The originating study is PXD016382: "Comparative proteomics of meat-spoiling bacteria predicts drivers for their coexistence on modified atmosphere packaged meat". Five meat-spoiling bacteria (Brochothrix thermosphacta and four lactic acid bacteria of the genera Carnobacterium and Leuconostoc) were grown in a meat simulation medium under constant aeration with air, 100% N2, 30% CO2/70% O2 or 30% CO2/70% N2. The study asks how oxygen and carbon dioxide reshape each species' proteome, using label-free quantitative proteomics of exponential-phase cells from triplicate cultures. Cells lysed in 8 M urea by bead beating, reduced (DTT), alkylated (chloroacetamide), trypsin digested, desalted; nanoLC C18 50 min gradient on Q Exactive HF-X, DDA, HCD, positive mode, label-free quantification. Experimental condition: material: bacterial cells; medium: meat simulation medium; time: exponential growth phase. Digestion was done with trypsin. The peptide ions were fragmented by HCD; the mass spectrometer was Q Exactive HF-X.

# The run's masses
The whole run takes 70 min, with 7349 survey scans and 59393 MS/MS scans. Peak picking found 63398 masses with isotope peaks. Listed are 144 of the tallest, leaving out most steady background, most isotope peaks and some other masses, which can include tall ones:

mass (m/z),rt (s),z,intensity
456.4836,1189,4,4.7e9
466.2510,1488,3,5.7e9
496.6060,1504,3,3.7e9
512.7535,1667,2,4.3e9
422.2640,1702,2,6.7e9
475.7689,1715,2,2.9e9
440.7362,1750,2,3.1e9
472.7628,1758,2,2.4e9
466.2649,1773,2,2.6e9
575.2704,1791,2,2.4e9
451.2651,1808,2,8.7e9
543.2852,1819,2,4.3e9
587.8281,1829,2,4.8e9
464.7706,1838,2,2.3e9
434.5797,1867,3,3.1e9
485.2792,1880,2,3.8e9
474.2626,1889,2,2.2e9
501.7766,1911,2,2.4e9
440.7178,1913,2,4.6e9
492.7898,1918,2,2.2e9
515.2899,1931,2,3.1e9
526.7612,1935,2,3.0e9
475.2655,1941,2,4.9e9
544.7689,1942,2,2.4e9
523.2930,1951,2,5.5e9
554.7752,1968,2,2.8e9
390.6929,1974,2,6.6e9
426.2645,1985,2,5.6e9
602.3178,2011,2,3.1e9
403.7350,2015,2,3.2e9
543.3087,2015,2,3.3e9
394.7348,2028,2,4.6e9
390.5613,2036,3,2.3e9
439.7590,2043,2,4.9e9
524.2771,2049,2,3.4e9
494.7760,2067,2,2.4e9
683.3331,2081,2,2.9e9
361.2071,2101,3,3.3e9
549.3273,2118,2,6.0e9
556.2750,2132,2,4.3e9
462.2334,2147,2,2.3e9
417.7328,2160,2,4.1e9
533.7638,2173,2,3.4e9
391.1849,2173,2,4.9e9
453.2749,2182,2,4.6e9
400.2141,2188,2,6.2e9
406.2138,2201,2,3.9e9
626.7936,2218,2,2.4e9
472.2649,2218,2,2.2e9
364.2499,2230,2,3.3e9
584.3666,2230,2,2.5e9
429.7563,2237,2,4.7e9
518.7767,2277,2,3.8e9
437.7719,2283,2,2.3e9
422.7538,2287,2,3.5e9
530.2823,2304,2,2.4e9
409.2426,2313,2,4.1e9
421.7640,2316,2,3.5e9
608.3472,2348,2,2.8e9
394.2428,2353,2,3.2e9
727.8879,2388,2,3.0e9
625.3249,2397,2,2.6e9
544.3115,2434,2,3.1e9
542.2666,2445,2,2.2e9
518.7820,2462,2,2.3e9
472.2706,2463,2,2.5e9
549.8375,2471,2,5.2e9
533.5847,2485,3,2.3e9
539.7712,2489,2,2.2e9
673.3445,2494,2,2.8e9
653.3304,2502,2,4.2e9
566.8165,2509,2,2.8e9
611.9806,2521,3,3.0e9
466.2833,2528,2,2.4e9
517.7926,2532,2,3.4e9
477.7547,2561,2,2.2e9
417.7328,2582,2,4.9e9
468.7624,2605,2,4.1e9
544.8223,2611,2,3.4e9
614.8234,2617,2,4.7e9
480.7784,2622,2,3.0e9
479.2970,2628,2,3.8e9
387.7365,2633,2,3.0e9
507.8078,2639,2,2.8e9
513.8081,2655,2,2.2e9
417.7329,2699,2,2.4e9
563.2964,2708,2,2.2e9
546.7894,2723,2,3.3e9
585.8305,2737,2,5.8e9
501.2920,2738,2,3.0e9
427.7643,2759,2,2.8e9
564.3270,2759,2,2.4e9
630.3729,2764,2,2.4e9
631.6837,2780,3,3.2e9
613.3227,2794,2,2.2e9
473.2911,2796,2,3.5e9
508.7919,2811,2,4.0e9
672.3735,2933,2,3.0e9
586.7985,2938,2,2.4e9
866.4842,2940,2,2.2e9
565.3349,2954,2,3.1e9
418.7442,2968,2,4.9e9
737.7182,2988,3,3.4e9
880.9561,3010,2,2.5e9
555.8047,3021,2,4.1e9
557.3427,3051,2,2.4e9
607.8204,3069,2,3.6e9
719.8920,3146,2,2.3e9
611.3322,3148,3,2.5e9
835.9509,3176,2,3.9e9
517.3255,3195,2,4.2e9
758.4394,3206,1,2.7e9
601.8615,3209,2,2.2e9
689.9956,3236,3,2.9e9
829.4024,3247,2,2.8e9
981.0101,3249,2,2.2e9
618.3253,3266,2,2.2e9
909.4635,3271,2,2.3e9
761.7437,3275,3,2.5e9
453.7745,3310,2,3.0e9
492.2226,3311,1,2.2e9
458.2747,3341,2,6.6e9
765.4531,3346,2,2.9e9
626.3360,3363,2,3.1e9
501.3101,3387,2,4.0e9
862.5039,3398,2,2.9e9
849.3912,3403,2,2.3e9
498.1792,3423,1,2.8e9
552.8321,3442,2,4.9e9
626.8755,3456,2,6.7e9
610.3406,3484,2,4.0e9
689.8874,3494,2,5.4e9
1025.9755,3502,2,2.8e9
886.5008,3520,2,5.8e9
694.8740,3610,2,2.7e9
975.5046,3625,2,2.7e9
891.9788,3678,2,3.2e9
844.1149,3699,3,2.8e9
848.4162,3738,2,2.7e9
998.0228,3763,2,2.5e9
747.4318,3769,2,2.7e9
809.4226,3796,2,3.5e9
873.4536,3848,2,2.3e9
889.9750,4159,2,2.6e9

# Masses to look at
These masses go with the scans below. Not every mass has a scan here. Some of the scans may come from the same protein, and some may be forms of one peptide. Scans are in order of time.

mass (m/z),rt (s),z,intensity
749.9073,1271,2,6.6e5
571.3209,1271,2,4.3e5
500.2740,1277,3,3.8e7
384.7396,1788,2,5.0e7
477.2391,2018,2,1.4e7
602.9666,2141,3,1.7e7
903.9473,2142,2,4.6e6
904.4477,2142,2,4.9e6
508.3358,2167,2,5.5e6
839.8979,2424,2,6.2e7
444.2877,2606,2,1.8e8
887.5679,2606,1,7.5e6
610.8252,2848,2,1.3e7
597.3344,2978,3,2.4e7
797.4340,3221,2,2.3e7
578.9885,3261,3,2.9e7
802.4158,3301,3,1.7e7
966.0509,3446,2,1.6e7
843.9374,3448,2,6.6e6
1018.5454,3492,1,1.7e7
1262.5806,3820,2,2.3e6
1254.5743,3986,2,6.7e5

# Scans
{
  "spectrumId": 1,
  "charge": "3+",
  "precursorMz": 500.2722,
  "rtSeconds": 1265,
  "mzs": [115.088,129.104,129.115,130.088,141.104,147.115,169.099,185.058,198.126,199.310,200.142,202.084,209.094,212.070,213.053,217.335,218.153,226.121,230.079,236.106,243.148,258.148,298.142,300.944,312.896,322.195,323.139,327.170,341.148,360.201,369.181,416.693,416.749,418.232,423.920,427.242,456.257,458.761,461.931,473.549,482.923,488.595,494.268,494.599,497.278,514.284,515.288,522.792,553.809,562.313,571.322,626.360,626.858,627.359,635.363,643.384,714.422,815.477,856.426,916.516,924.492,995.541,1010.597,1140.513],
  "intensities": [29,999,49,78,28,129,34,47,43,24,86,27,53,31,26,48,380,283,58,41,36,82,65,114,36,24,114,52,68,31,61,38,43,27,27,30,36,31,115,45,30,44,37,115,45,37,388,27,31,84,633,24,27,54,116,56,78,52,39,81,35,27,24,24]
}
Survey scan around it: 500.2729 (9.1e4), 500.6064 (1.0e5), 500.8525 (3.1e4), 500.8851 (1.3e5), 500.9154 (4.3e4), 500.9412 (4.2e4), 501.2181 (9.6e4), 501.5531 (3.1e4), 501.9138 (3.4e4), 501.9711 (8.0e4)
Top hit: DNKPQTTAKPAEAK
Conf.: 99%
Matched peaks: {"129.104": "y(1)-H2O", "130.088": "y(1)-NH3", "141.104": "int PA-CO", "147.115": "y(1)", "169.099": "int PA", "198.126": "int PQ-CO", "200.142": "y(2)-H2O", "202.084": "a(2)", "212.070": "b(2)-H2O", "213.053": "b(2)-NH3", "218.153": "y(2)", "226.121": "int PQ", "230.079": "b(2)", "243.148": "int NK", "258.148": "y(5)++", "298.142": "int PAE", "322.195": "y(6)++", "327.170": "int PQT", "341.148": "b(3)-NH3", "369.181": "int PAEA", "418.232": "y(4)", "458.761": "y(9)++", "461.931": "y(13)+++", "494.268": "precursor-H2O+++", "494.599": "precursor-NH3+++", "497.278": "y(5)-H2O", "514.284": "y(10)-NH3++", "515.288": "y(5)", "522.792": "y(10)++", "562.313": "y(11)-H2O++", "571.322": "y(11)++", "626.360": "y(6)-NH3", "626.858": "y(12)-NH3++", "635.363": "y(12)++", "643.384": "y(6)", "714.422": "y(7)", "815.477": "y(8)", "856.426": "b(8)", "916.516": "y(9)"}

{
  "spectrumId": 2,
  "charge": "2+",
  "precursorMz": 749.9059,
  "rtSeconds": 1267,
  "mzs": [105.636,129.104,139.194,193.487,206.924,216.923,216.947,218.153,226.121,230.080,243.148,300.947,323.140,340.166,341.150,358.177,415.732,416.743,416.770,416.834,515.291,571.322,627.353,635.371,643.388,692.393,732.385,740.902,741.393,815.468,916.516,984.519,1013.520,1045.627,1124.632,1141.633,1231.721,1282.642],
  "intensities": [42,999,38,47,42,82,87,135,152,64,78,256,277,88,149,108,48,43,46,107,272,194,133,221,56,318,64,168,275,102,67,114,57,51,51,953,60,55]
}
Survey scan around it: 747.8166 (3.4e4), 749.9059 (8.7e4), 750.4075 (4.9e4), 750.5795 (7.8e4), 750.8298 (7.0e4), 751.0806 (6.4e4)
The same neutral mass as scan 1, in a different charge state and at about the same time. The peaks in common include scan 1's b(2), y(2), y(5), y(6), y(8), y(9), y(11)++ and y(12)++.
Top hit: DNKPQTTAKPAEAK
Conf.: 99%
Matched peaks: {"129.104": "y(1)-H2O", "218.153": "y(2)", "226.121": "int PQ", "230.080": "b(2)", "243.148": "int NK", "340.166": "b(3)-H2O", "341.150": "b(3)-NH3", "358.177": "b(3)", "515.291": "y(5)", "571.322": "y(11)++", "627.353": "int PQTTAK", "635.371": "y(12)++", "643.388": "y(6)", "692.393": "y(13)++", "740.902": "precursor-H2O++", "741.393": "precursor-NH3++", "815.468": "y(8)", "916.516": "y(9)", "984.519": "b(9)", "1141.633": "y(11)"}

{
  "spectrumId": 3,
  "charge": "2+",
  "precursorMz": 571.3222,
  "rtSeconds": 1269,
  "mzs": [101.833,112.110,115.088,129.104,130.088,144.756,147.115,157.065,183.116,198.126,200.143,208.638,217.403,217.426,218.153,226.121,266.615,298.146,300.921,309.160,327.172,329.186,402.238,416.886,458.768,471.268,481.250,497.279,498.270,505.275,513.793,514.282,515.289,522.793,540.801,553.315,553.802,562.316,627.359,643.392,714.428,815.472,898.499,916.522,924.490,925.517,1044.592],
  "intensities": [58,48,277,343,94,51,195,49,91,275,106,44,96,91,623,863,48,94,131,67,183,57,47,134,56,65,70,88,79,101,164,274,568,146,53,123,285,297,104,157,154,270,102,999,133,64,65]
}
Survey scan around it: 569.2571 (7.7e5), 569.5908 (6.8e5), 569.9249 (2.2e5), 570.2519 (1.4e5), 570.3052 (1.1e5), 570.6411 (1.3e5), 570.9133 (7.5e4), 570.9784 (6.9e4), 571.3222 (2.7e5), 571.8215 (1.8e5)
Compared with scan 1, the neutral mass is about 357.16 Da lighter. The peaks in common include that scan's y(2), y(5), y(6), y(7), y(8), y(9), y(9)++ and y(10)++.
Top hit: PQTTAKPAEAK
Conf.: 99%
Matched peaks: {"129.104": "y(1)-H2O", "130.088": "y(1)-NH3", "147.115": "y(1)", "198.126": "a(2)", "200.143": "y(2)-H2O", "218.153": "y(2)", "226.121": "b(2)", "298.146": "int PAE", "309.160": "b(3)-H2O", "327.172": "b(3)", "329.186": "y(3)-H2O", "402.238": "int TTAK", "458.768": "y(9)++", "481.250": "b(5)-H2O", "497.279": "y(5)-H2O", "498.270": "b(10)++", "513.793": "y(10)-H2O++", "514.282": "y(10)-NH3++", "515.289": "y(5)", "522.793": "y(10)++", "562.316": "precursor-H2O++", "627.359": "b(6)", "643.392": "y(6)", "714.428": "y(7)", "815.472": "y(8)", "916.522": "y(9)", "924.490": "b(9)"}

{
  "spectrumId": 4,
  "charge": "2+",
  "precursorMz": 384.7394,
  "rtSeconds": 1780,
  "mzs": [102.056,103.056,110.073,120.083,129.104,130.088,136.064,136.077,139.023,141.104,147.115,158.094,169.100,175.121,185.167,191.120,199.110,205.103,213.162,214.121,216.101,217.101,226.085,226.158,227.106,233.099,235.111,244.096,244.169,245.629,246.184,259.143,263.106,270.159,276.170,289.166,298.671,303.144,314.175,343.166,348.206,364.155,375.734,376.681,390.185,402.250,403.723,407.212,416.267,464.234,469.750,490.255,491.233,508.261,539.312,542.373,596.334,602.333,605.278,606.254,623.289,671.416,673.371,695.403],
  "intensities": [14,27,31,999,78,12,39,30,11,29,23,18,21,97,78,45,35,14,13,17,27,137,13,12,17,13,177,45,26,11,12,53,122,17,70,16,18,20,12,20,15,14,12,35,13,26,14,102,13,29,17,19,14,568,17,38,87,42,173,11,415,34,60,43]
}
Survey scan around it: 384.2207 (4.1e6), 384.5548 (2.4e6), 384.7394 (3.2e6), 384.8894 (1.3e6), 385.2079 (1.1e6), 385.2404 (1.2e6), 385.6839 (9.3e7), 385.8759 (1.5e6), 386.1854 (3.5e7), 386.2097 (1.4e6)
Top hit: unidentified

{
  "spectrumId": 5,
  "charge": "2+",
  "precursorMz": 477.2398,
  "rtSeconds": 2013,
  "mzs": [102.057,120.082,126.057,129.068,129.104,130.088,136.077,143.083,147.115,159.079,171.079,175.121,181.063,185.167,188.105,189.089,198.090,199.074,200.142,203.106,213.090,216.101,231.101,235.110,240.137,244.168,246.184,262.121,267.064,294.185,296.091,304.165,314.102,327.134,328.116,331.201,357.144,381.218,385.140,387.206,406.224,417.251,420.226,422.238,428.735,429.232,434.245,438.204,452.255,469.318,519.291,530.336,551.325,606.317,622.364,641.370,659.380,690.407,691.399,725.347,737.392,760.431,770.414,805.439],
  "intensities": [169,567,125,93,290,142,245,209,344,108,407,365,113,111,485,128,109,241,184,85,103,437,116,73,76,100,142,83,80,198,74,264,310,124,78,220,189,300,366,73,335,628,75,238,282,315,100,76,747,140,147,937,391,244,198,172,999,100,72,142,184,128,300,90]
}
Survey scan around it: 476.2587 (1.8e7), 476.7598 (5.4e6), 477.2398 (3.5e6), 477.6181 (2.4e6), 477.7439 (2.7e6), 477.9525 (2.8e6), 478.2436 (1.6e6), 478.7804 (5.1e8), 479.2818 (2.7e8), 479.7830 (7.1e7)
Top hit: ESDAVASFK
Conf.: 99%
Matched peaks: {"102.057": "a(1)", "120.082": "Imm-F", "129.104": "y(1)-H2O", "130.088": "y(1)-NH3", "147.115": "y(1)", "189.089": "a(2)", "199.074": "b(2)-H2O", "294.185": "y(2)", "314.102": "b(3)-H2O", "381.218": "y(3)", "385.140": "b(4)-H2O", "434.245": "y(4)-H2O", "452.255": "y(4)", "551.325": "y(5)", "622.364": "y(6)", "737.392": "y(7)"}

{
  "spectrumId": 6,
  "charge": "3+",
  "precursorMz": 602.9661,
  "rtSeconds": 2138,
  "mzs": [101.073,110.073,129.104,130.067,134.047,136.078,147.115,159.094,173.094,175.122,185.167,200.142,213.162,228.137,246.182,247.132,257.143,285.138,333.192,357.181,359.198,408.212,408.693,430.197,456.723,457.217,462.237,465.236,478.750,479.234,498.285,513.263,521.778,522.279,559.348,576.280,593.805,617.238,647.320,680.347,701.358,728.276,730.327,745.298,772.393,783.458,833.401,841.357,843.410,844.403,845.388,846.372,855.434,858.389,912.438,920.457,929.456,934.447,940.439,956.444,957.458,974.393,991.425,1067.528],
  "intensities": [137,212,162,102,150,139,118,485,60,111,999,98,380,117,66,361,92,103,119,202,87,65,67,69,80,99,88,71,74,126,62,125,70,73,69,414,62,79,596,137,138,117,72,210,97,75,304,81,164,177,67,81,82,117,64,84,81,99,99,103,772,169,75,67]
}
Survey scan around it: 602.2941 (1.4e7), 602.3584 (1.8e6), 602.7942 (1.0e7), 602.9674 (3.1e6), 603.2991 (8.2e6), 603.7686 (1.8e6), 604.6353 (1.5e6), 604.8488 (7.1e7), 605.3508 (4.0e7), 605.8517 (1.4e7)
Top hit: KENETVATTWANESAR
Conf.: 99%
Matched peaks: {"159.094": "Imm-W", "175.122": "y(1)", "333.192": "y(3)", "408.693": "y(7)-NH3++", "462.237": "y(4)", "479.234": "b(9)-NH3++", "576.280": "y(5)", "647.320": "y(6)", "701.358": "b(6)", "772.393": "b(7)", "833.401": "y(7)", "855.434": "b(8)-H2O", "934.447": "y(8)", "957.458": "b(9)-NH3"}

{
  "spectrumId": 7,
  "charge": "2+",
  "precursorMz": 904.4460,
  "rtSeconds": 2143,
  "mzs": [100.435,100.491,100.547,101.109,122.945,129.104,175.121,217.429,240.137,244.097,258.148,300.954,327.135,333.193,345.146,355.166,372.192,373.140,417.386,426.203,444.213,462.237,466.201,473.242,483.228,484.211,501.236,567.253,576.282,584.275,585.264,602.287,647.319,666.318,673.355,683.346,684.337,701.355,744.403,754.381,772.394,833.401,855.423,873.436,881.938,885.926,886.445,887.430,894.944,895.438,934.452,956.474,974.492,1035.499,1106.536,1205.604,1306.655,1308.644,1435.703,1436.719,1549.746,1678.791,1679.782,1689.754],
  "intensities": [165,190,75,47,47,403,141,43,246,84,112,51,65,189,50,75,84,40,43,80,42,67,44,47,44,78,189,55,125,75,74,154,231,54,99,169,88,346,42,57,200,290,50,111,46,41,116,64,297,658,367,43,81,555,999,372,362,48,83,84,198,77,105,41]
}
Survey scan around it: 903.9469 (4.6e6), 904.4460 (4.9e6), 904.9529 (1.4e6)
Top hit: KENETVATTWANESAR with an M+1 precursor
Conf.: 99%
Matched peaks: {"101.109": "a(1)", "175.121": "y(1)", "240.137": "b(2)-H2O", "244.097": "int EN", "258.148": "b(2)", "327.135": "int NET-H2O", "333.193": "y(3)", "345.146": "int NET", "355.166": "b(3)-NH3", "372.192": "b(3)", "373.140": "int ENE", "444.213": "int NETV", "462.237": "y(4)", "473.242": "a(4)", "483.228": "b(4)-H2O", "484.211": "b(4)-NH3", "501.236": "b(4)", "576.282": "y(5)", "584.275": "b(5)-H2O", "585.264": "b(5)-NH3", "602.287": "b(5)", "647.319": "y(6)", "683.346": "b(6)-H2O", "701.355": "b(6)", "744.403": "a(7)", "754.381": "b(7)-H2O", "772.394": "b(7)", "833.401": "y(7)", "873.436": "b(8)", "894.944": "precursor-H2O++", "895.438": "precursor-NH3++", "934.452": "y(8)", "956.474": "b(9)-H2O", "974.492": "b(9)", "1035.499": "y(9)", "1106.536": "y(10)", "1205.604": "y(11)", "1306.655": "y(12)", "1435.703": "y(13)", "1549.746": "y(14)", "1678.791": "y(15)", "1679.782": "y(15) isotope"}

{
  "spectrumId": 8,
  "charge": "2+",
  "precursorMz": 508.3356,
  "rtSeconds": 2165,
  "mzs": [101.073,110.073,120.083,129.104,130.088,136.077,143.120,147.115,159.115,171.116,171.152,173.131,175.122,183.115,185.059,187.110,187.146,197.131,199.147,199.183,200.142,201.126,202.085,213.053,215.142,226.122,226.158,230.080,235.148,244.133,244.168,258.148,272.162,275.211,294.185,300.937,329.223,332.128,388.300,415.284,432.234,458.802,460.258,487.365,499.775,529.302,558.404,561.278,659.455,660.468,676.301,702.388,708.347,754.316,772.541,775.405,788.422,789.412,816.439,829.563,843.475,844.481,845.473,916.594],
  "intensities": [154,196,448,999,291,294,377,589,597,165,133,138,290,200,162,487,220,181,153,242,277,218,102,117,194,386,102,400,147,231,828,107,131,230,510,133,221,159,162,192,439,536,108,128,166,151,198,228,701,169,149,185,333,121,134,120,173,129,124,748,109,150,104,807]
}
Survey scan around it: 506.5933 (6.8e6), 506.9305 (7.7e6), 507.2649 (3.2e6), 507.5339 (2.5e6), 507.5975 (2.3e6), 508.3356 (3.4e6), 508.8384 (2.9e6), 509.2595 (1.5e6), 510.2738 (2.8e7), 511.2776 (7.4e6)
Top hit: VSGLTAVIKK
Conf.: 99%
Matched peaks: {"129.104": "y(1)-H2O", "130.088": "y(1)-NH3", "147.115": "y(1)", "159.115": "a(2)", "187.110": "b(2)", "226.122": "b(3)-H2O", "244.133": "b(3)", "258.148": "int SGL", "272.162": "int GLT", "275.211": "y(2)", "388.300": "y(3)", "415.284": "y(8)++", "458.802": "y(9)++", "487.365": "y(4)", "529.302": "b(6)", "558.404": "y(5)", "659.455": "y(6)", "772.541": "y(7)", "829.563": "y(8)", "916.594": "y(9)"}

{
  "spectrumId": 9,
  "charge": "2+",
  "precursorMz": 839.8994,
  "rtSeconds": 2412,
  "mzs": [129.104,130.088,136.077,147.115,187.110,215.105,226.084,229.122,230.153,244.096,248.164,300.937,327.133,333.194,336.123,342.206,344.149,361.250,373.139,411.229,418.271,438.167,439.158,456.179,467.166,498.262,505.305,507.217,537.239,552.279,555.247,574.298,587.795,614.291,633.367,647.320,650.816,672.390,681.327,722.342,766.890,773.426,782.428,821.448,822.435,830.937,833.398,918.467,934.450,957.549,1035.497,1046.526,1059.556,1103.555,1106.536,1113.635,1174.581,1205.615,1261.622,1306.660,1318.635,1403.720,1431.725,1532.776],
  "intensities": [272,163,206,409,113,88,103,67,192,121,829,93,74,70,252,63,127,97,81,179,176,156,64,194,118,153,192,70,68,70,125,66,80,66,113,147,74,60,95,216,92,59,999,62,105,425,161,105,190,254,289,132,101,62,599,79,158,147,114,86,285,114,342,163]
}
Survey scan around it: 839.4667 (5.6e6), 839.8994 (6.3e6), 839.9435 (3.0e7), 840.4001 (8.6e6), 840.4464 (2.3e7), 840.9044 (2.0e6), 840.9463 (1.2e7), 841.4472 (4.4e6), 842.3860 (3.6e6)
Compared with scan 6, the neutral mass is about 128.09 Da lighter. Shared peaks include that scan's y(3), y(6), y(7) and y(8).
Top hit: ENETVATTWANESAR
Conf.: 99%
Matched peaks: {"226.084": "b(2)-H2O", "244.096": "b(2)", "333.194": "y(3)", "373.139": "b(3)", "456.179": "b(4)-H2O", "555.247": "b(5)-H2O", "647.320": "y(6)", "833.398": "y(7)", "934.450": "y(8)", "1035.497": "y(9)", "1106.536": "y(10)", "1205.615": "y(11)", "1306.660": "y(12)"}
Likely co-fragmented peptide: DGYMVRPVQGASGLTK (2+, m/z 839.94): y(1) 147.115, y(2) 248.164, b(3) 336.123, y(3) 361.250, y(4) 418.271, b(4) 467.166, y(5) 505.305, y(7) 633.367, b(6) 722.342, b(8) 918.467, y(10) 957.549, b(9) 1046.526, b(11) 1174.581, b(12) 1261.622, b(13) 1318.635, b(14) 1431.725, b(15) 1532.776

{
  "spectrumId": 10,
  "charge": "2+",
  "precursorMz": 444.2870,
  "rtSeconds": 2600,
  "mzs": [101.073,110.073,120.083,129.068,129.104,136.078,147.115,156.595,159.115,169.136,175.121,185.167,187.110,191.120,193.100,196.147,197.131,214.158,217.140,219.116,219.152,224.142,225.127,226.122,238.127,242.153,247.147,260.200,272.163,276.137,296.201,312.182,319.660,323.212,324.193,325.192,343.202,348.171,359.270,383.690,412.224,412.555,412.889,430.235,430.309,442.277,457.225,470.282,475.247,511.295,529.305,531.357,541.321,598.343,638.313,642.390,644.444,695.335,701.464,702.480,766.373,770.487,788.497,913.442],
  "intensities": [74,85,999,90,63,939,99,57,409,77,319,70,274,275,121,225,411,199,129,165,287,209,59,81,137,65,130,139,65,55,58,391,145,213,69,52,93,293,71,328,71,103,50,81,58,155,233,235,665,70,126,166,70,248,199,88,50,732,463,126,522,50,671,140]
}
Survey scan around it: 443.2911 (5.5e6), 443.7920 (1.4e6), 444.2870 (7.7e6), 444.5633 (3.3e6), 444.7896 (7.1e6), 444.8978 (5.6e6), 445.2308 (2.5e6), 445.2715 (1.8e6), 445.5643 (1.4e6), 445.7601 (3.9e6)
Against scan 8, the neutral mass is about 128.10 Da lighter. Shared peaks include scan 8's b(2), b(6) and y(1). Moved by the same mass: scan 8's y(3) to 260.200 (y(2) here), y(4) to 359.270 (y(3) here), y(5) to 430.309 (y(4) here), y(6) to 531.357 (y(5) here), y(7) to 644.444 (y(6) here).
Top hit: VSGLTAVIK
Conf.: 99%
Matched peaks: {"129.104": "y(1)-H2O", "147.115": "y(1)", "159.115": "a(2)", "187.110": "b(2)", "226.122": "b(3)-H2O", "260.200": "y(2)", "272.163": "int GLT", "343.202": "int GLTA", "359.270": "y(3)", "430.309": "y(4)", "511.295": "b(6)-H2O", "529.305": "b(6)", "531.357": "y(5)", "644.444": "y(6)", "701.464": "y(7)", "770.487": "y(8)-H2O", "788.497": "y(8)"}

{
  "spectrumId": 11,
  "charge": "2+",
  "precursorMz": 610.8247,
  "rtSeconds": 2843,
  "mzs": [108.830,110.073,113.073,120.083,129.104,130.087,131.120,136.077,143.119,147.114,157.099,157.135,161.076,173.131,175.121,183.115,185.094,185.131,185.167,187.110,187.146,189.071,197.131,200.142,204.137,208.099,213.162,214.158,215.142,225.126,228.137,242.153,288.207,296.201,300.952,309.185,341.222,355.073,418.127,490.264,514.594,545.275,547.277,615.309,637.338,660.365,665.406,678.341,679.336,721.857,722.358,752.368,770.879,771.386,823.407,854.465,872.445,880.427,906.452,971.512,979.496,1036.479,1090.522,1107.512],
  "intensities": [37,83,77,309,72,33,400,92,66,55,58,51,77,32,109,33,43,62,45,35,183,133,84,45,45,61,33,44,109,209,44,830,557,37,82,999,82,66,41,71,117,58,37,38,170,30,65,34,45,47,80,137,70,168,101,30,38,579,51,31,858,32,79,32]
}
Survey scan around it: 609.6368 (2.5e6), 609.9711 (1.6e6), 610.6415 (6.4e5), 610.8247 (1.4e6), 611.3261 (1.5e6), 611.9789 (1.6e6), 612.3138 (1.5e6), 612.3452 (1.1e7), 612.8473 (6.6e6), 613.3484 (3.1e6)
Top hit: LQVGADFSDIR
Conf.: 99%
Matched peaks: {"120.083": "Imm-F", "129.104": "int VG-CO", "157.099": "int VG", "175.121": "y(1)", "200.142": "int QV-CO", "214.158": "a(2)", "225.126": "b(2)-NH3", "228.137": "int QV", "242.153": "b(2)", "288.207": "y(2)", "341.222": "b(3)", "490.264": "y(4)", "545.275": "y(10)-H2O++", "637.338": "y(5)", "752.368": "y(6)", "823.407": "y(7)", "880.427": "y(8)", "979.496": "y(9)", "1090.522": "y(10)-NH3"}

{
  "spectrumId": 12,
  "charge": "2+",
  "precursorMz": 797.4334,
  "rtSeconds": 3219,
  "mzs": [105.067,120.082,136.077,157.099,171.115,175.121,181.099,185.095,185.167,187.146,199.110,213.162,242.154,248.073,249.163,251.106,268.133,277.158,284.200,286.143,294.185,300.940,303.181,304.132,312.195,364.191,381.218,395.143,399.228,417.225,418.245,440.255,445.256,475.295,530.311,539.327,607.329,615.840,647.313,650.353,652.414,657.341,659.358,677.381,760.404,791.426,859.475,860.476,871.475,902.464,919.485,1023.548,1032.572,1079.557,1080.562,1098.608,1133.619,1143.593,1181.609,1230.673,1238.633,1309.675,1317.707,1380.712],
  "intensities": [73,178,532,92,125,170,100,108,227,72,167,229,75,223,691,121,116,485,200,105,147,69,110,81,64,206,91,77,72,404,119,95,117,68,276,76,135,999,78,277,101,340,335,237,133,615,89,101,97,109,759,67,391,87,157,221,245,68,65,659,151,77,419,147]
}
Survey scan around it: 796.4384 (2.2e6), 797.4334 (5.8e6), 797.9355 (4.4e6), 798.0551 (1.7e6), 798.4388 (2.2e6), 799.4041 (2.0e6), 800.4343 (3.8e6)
Top hit: LYSPTLQNFINQR
Conf.: 99%
Matched peaks: {"120.082": "Imm-F", "136.077": "Imm-Y", "157.099": "int SP-CO", "171.115": "int PT-CO", "175.121": "y(1)", "181.099": "int PT-H2O", "185.095": "int SP", "199.110": "int PT", "242.154": "int LQ", "249.163": "a(2)", "251.106": "int YS", "268.133": "int SPT-H2O", "277.158": "b(2)", "286.143": "int SPT", "294.185": "int PTL-H2O", "303.181": "y(2)", "312.195": "int PTL", "364.191": "b(3)", "399.228": "int SPTL", "417.225": "y(3)", "440.255": "int PTLQ", "530.311": "y(4)", "607.329": "y(10)-NH3++", "615.840": "y(10)++", "650.353": "y(11)-H2O++", "659.358": "y(11)++", "677.381": "y(5)", "791.426": "y(6)", "902.464": "y(7)-NH3", "919.485": "y(7)", "1032.572": "y(8)", "1133.619": "y(9)", "1230.673": "y(10)", "1317.707": "y(11)"}
Likely co-fragmented peptide: IVAAGTGYVLNDGSVR (2+, m/z 796.43): b(2) 213.162, b(3) 284.200, y(4) 418.245, y(7) 760.404, y(8) 859.475, y(10) 1079.557

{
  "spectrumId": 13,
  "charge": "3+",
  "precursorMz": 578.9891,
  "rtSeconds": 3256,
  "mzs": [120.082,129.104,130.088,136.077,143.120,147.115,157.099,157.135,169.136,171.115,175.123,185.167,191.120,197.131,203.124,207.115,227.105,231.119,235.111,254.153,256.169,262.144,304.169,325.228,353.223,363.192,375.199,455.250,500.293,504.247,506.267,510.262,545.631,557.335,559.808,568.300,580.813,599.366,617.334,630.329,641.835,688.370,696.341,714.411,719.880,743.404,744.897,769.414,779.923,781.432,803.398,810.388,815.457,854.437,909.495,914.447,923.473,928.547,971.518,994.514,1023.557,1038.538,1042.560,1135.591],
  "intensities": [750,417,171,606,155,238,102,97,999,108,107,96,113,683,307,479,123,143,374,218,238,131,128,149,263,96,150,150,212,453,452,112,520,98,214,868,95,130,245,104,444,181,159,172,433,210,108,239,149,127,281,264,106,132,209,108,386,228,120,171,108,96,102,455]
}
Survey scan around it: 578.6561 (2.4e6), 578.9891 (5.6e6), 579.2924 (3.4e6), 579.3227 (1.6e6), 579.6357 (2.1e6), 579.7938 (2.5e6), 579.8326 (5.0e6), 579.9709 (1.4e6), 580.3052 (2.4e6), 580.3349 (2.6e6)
Top hit: VPVGVFPEGAFKPFDK with an M+1 precursor
Conf.: 99%
Matched peaks: {"120.082": "Imm-F", "129.104": "y(1)-H2O", "130.088": "y(1)-NH3", "147.115": "y(1)", "157.099": "int VG", "169.136": "a(2)", "197.131": "b(2)", "227.105": "int PE", "254.153": "int PVG", "256.169": "int VGV", "262.144": "y(2)", "304.169": "int GVF", "325.228": "a(4)", "353.223": "b(4)", "455.250": "y(8)++", "500.293": "int PVGVF", "506.267": "y(4)", "545.631": "y(15)+++", "568.300": "y(10)++", "599.366": "b(6)", "617.334": "y(5)-NH3", "630.329": "int PEGAFK", "641.835": "y(11)++", "719.880": "y(13)++", "769.414": "y(14)++", "781.432": "y(6)", "909.495": "y(8)", "1038.538": "y(9)", "1135.591": "y(10)"}

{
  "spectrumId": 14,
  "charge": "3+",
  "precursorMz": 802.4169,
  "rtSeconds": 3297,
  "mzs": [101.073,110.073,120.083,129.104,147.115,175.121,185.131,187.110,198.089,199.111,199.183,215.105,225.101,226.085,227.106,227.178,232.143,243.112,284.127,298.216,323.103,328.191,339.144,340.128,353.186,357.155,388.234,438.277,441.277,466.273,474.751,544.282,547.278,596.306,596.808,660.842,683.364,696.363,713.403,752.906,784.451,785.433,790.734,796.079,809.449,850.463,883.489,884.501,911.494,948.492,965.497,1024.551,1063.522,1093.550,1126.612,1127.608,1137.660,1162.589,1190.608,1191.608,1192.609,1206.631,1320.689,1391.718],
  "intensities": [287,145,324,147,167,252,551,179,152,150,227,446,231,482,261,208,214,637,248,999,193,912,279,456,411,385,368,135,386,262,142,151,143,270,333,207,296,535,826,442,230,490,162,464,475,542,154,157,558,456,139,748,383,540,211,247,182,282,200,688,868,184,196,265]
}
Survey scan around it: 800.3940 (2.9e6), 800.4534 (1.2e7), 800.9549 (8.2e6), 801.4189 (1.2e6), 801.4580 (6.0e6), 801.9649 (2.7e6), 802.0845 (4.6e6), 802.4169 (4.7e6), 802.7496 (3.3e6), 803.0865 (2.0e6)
Top hit: QNNPEGFLIANLGADHPIDNVR with an M+1 precursor
Conf.: 99%
Matched peaks: {"101.073": "a(1)", "110.073": "Imm-H", "120.083": "Imm-F", "175.121": "y(1)", "185.131": "int IA", "199.111": "int PE-CO", "199.183": "int LI-CO", "225.101": "b(2)-H2O", "226.085": "b(2)-NH3", "227.106": "int PE", "227.178": "int LI", "243.112": "b(2)", "284.127": "int PEG", "298.216": "int LIA", "339.144": "b(3)-H2O", "340.128": "b(3)-NH3", "357.155": "b(3)", "388.234": "y(3)", "544.282": "int PEGFL", "547.278": "y(10)++", "660.842": "y(12)++", "683.364": "y(19)+++", "696.363": "y(13)++", "713.403": "y(6)", "752.906": "y(14)++", "796.079": "precursor-H2O+++", "809.449": "y(15)++", "850.463": "y(7)", "911.494": "y(17)++", "965.497": "y(8)", "1024.551": "y(19)++", "1093.550": "y(10)", "1206.631": "y(11)", "1320.689": "y(12)", "1391.718": "y(13)"}

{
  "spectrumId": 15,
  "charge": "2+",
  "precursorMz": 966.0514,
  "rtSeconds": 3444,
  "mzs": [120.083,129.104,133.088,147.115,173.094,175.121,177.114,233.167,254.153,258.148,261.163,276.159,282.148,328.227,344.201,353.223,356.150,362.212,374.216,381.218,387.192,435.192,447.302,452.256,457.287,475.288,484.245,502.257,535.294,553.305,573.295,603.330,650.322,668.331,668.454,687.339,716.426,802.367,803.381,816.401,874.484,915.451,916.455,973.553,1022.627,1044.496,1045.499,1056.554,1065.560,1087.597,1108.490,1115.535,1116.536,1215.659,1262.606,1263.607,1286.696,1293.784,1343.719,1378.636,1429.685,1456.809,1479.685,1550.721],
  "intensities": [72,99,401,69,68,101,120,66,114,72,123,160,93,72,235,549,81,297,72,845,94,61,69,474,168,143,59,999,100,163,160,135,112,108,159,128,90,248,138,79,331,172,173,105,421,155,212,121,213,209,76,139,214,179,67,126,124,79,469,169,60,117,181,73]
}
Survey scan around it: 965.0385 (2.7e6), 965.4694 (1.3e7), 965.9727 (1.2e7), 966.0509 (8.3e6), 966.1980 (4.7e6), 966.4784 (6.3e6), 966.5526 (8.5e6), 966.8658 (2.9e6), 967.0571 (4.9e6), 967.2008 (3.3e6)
Top hit: LFTLLGAQNVASLQTAQR
Conf.: 99%
Matched peaks: {"120.083": "Imm-F", "175.121": "y(1)", "233.167": "a(2)", "258.148": "int VAS", "261.163": "b(2)", "328.227": "int TLL", "344.201": "b(3)-H2O", "362.212": "b(3)", "374.216": "y(3)", "457.287": "b(4)-H2O", "535.294": "y(10)-H2O++", "603.330": "y(5)", "874.484": "y(8)", "973.553": "y(9)", "1087.597": "y(10)", "1215.659": "y(11)", "1286.696": "y(12)", "1343.719": "y(13)"}

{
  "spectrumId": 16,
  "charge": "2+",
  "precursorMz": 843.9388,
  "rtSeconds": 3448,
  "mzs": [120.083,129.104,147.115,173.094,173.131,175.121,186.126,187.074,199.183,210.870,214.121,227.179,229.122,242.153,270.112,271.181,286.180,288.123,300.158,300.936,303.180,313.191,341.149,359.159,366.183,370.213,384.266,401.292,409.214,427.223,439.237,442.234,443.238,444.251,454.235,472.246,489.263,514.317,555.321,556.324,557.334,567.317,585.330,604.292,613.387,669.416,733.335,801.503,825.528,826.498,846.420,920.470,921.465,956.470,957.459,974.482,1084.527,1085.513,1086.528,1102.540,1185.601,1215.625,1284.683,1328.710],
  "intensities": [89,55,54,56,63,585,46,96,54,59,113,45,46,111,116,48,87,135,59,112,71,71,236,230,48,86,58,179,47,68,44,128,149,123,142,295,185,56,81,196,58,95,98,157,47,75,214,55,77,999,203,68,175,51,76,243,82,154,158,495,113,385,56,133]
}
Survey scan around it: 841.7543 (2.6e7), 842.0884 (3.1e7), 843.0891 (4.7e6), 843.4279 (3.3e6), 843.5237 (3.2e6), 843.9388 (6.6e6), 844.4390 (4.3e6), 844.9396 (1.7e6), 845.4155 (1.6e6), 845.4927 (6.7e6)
Top hit: GETALIQQIEDWQR
Conf.: 99%
Matched peaks: {"173.094": "int TA", "175.121": "y(1)", "187.074": "b(2)", "199.183": "int LI-CO", "227.179": "int LI", "242.153": "int IQ", "270.112": "b(3)-H2O", "286.180": "int TAL", "288.123": "b(3)", "303.180": "y(2)", "341.149": "b(4)-H2O", "359.159": "b(4)", "370.213": "int IQQ", "444.251": "a(5)", "454.235": "b(5)-H2O", "472.246": "b(5)", "489.263": "y(3)", "557.334": "a(6)", "567.317": "b(6)-H2O", "585.330": "b(6)", "604.292": "y(4)", "733.335": "y(5)", "846.420": "y(6)", "956.470": "y(7)-H2O", "957.459": "y(7)-NH3", "974.482": "y(7)", "1084.527": "y(8)-H2O", "1085.513": "y(8)-NH3", "1102.540": "y(8)", "1215.625": "y(9)", "1328.710": "y(10)"}

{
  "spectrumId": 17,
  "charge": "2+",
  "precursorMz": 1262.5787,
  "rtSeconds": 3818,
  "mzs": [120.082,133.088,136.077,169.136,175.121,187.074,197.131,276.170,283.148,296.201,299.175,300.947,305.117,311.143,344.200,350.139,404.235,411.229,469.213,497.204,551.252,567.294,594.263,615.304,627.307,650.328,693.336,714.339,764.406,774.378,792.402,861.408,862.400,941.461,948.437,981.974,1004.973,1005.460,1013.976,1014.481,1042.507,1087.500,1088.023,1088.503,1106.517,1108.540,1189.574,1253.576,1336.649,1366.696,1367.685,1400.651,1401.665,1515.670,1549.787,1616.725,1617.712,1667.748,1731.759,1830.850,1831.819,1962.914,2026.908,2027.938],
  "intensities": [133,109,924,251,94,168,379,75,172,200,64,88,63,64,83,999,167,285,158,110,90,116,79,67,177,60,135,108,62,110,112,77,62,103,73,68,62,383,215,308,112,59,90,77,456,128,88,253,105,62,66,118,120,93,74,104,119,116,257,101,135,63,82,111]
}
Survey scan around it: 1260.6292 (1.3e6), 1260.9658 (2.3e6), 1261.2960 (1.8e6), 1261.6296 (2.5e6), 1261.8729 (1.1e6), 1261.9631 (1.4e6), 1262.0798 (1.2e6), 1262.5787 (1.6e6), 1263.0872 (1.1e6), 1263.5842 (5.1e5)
Top hit: GEYFPVVDTDFFTGSFM(ox)YGATR with an M+1 precursor
Conf.: 99%
Matched peaks: {"120.082": "Imm-F", "136.077": "Imm-Y", "169.136": "int PV-CO", "175.121": "y(1)", "187.074": "b(2)", "197.131": "int PV", "276.170": "y(2)", "283.148": "int YF-CO", "296.201": "int PVV", "311.143": "int YF", "344.200": "int FPV", "350.139": "b(3)", "404.235": "y(4)", "411.229": "int PVVD", "469.213": "a(4)", "497.204": "b(4)", "567.294": "y(5)", "594.263": "b(5)", "627.307": "int PVVDTD", "693.336": "b(6)", "714.339": "y(6)", "764.406": "a(7)", "792.402": "b(7)", "861.408": "y(7)", "941.461": "y(9)-CH4SO", "948.437": "y(8)", "981.974": "y(18)-CH4SO++", "1004.973": "y(18)-H2O++", "1005.460": "y(9)", "1013.976": "y(18)++", "1014.481": "y(18)++ isotope", "1042.507": "y(10)-CH4SO", "1087.500": "y(19)++", "1088.503": "y(10)-H2O", "1106.517": "y(10)", "1189.574": "y(11)-CH4SO", "1253.576": "y(11)", "1336.649": "y(12)-CH4SO", "1400.651": "y(12)", "1401.665": "y(12) isotope", "1515.670": "y(13)", "1616.725": "y(14)", "1667.748": "y(15)-CH4SO", "1731.759": "y(15)"}

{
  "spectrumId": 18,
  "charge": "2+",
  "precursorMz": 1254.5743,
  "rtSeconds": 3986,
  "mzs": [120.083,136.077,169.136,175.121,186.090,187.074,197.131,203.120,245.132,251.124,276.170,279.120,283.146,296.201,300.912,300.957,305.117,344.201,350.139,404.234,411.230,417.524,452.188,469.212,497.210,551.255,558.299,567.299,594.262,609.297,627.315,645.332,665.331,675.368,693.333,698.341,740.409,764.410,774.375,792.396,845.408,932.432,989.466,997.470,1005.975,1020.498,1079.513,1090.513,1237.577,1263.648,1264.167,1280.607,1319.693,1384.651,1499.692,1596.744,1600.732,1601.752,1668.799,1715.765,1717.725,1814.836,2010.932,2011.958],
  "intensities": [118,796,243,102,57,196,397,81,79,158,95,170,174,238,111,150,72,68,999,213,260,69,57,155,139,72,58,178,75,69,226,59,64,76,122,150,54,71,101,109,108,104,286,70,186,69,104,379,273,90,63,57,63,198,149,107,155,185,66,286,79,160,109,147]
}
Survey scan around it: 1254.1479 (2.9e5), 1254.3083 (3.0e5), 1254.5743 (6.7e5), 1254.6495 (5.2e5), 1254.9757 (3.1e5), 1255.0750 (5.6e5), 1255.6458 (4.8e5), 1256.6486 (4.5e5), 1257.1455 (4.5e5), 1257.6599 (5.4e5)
Top hit: GEYFPVVDTDFFTGSFMYGATR with an M+1 precursor
Conf.: 90%
Matched peaks: {"120.083": "Imm-F", "136.077": "Imm-Y", "169.136": "int PV-CO", "175.121": "y(1)", "187.074": "b(2)", "197.131": "int PV", "245.132": "int FP", "251.124": "int FM-CO", "276.170": "y(2)", "279.120": "int FM", "296.201": "int PVV", "344.201": "int FPV", "350.139": "b(3)", "404.234": "y(4)", "411.230": "int PVVD", "469.212": "a(4)", "497.210": "b(4)", "567.299": "y(5)", "594.262": "b(5)", "693.333": "b(6)", "698.341": "y(6)", "764.410": "a(7)", "792.396": "b(7)", "845.408": "y(7)", "932.432": "y(8)", "989.466": "y(9)", "997.470": "y(18)-NH3++", "1005.975": "y(18)++", "1079.513": "y(19)++", "1090.513": "y(10)", "1237.577": "y(11)", "1384.651": "y(12)", "1499.692": "y(13)", "1600.732": "y(14)", "1715.765": "y(15)", "1814.836": "y(16)", "2010.932": "y(18)"}

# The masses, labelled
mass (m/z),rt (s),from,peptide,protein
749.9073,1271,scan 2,DNKPQTTAKPAEAK,Uncharacterized protein (A0A9Q3SX94)
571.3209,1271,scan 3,PQTTAKPAEAK,Uncharacterized protein (A0A9Q3SX94)
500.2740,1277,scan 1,DNKPQTTAKPAEAK,Uncharacterized protein (A0A9Q3SX94)
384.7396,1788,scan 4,unlabelled,-
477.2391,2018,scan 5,ESDAVASFK,fni
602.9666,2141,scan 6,KENETVATTWANESAR,Uncharacterized protein (A0A9Q3SX94)
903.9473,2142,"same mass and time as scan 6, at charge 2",KENETVATTWANESAR,Uncharacterized protein (A0A9Q3SX94)
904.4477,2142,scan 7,KENETVATTWANESAR with an M+1 precursor,Uncharacterized protein (A0A9Q3SX94)
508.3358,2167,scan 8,VSGLTAVIKK,Uncharacterized protein (A0A9Q3SX94)
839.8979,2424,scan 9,ENETVATTWANESAR,Uncharacterized protein (A0A9Q3SX94)
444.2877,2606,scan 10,VSGLTAVIK,Uncharacterized protein (A0A9Q3SX94)
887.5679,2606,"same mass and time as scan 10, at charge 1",VSGLTAVIK,Uncharacterized protein (A0A9Q3SX94)
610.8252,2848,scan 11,LQVGADFSDIR,fni
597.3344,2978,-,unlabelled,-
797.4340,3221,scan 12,LYSPTLQNFINQR,fni
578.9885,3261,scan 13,VPVGVFPEGAFKPFDK with an M+1 precursor,Uncharacterized protein (A0A9Q3SX94)
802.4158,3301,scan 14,QNNPEGFLIANLGADHPIDNVR with an M+1 precursor,fni
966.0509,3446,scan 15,LFTLLGAQNVASLQTAQR,fni
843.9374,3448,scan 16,GETALIQQIEDWQR,fni
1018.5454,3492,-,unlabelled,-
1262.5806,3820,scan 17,GEYFPVVDTDFFTGSFM(ox)YGATR with an M+1 precursor,Uncharacterized protein (A0A9Q3SX94)
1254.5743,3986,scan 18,GEYFPVVDTDFFTGSFMYGATR with an M+1 precursor,Uncharacterized protein (A0A9Q3SX94)

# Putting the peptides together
- Scans 1, 2, 3, 6, 7, 8, 9, 10, 13, 17 and 18: 8 peptides of Uncharacterized protein (KIJ12_01765, A0A9Q3SX94). These scans cover residues 76-100, 107-128, 168-183 and 220-233 of its 235 residues.
- Scans 5, 11, 12, 14, 15 and 16: 6 peptides of Isopentenyl-diphosphate delta-isomerase (fni, A0ABM9UYE7). These scans cover residues 27-37, 107-115, 119-140, 298-311 and 316-346 of its 351 residues.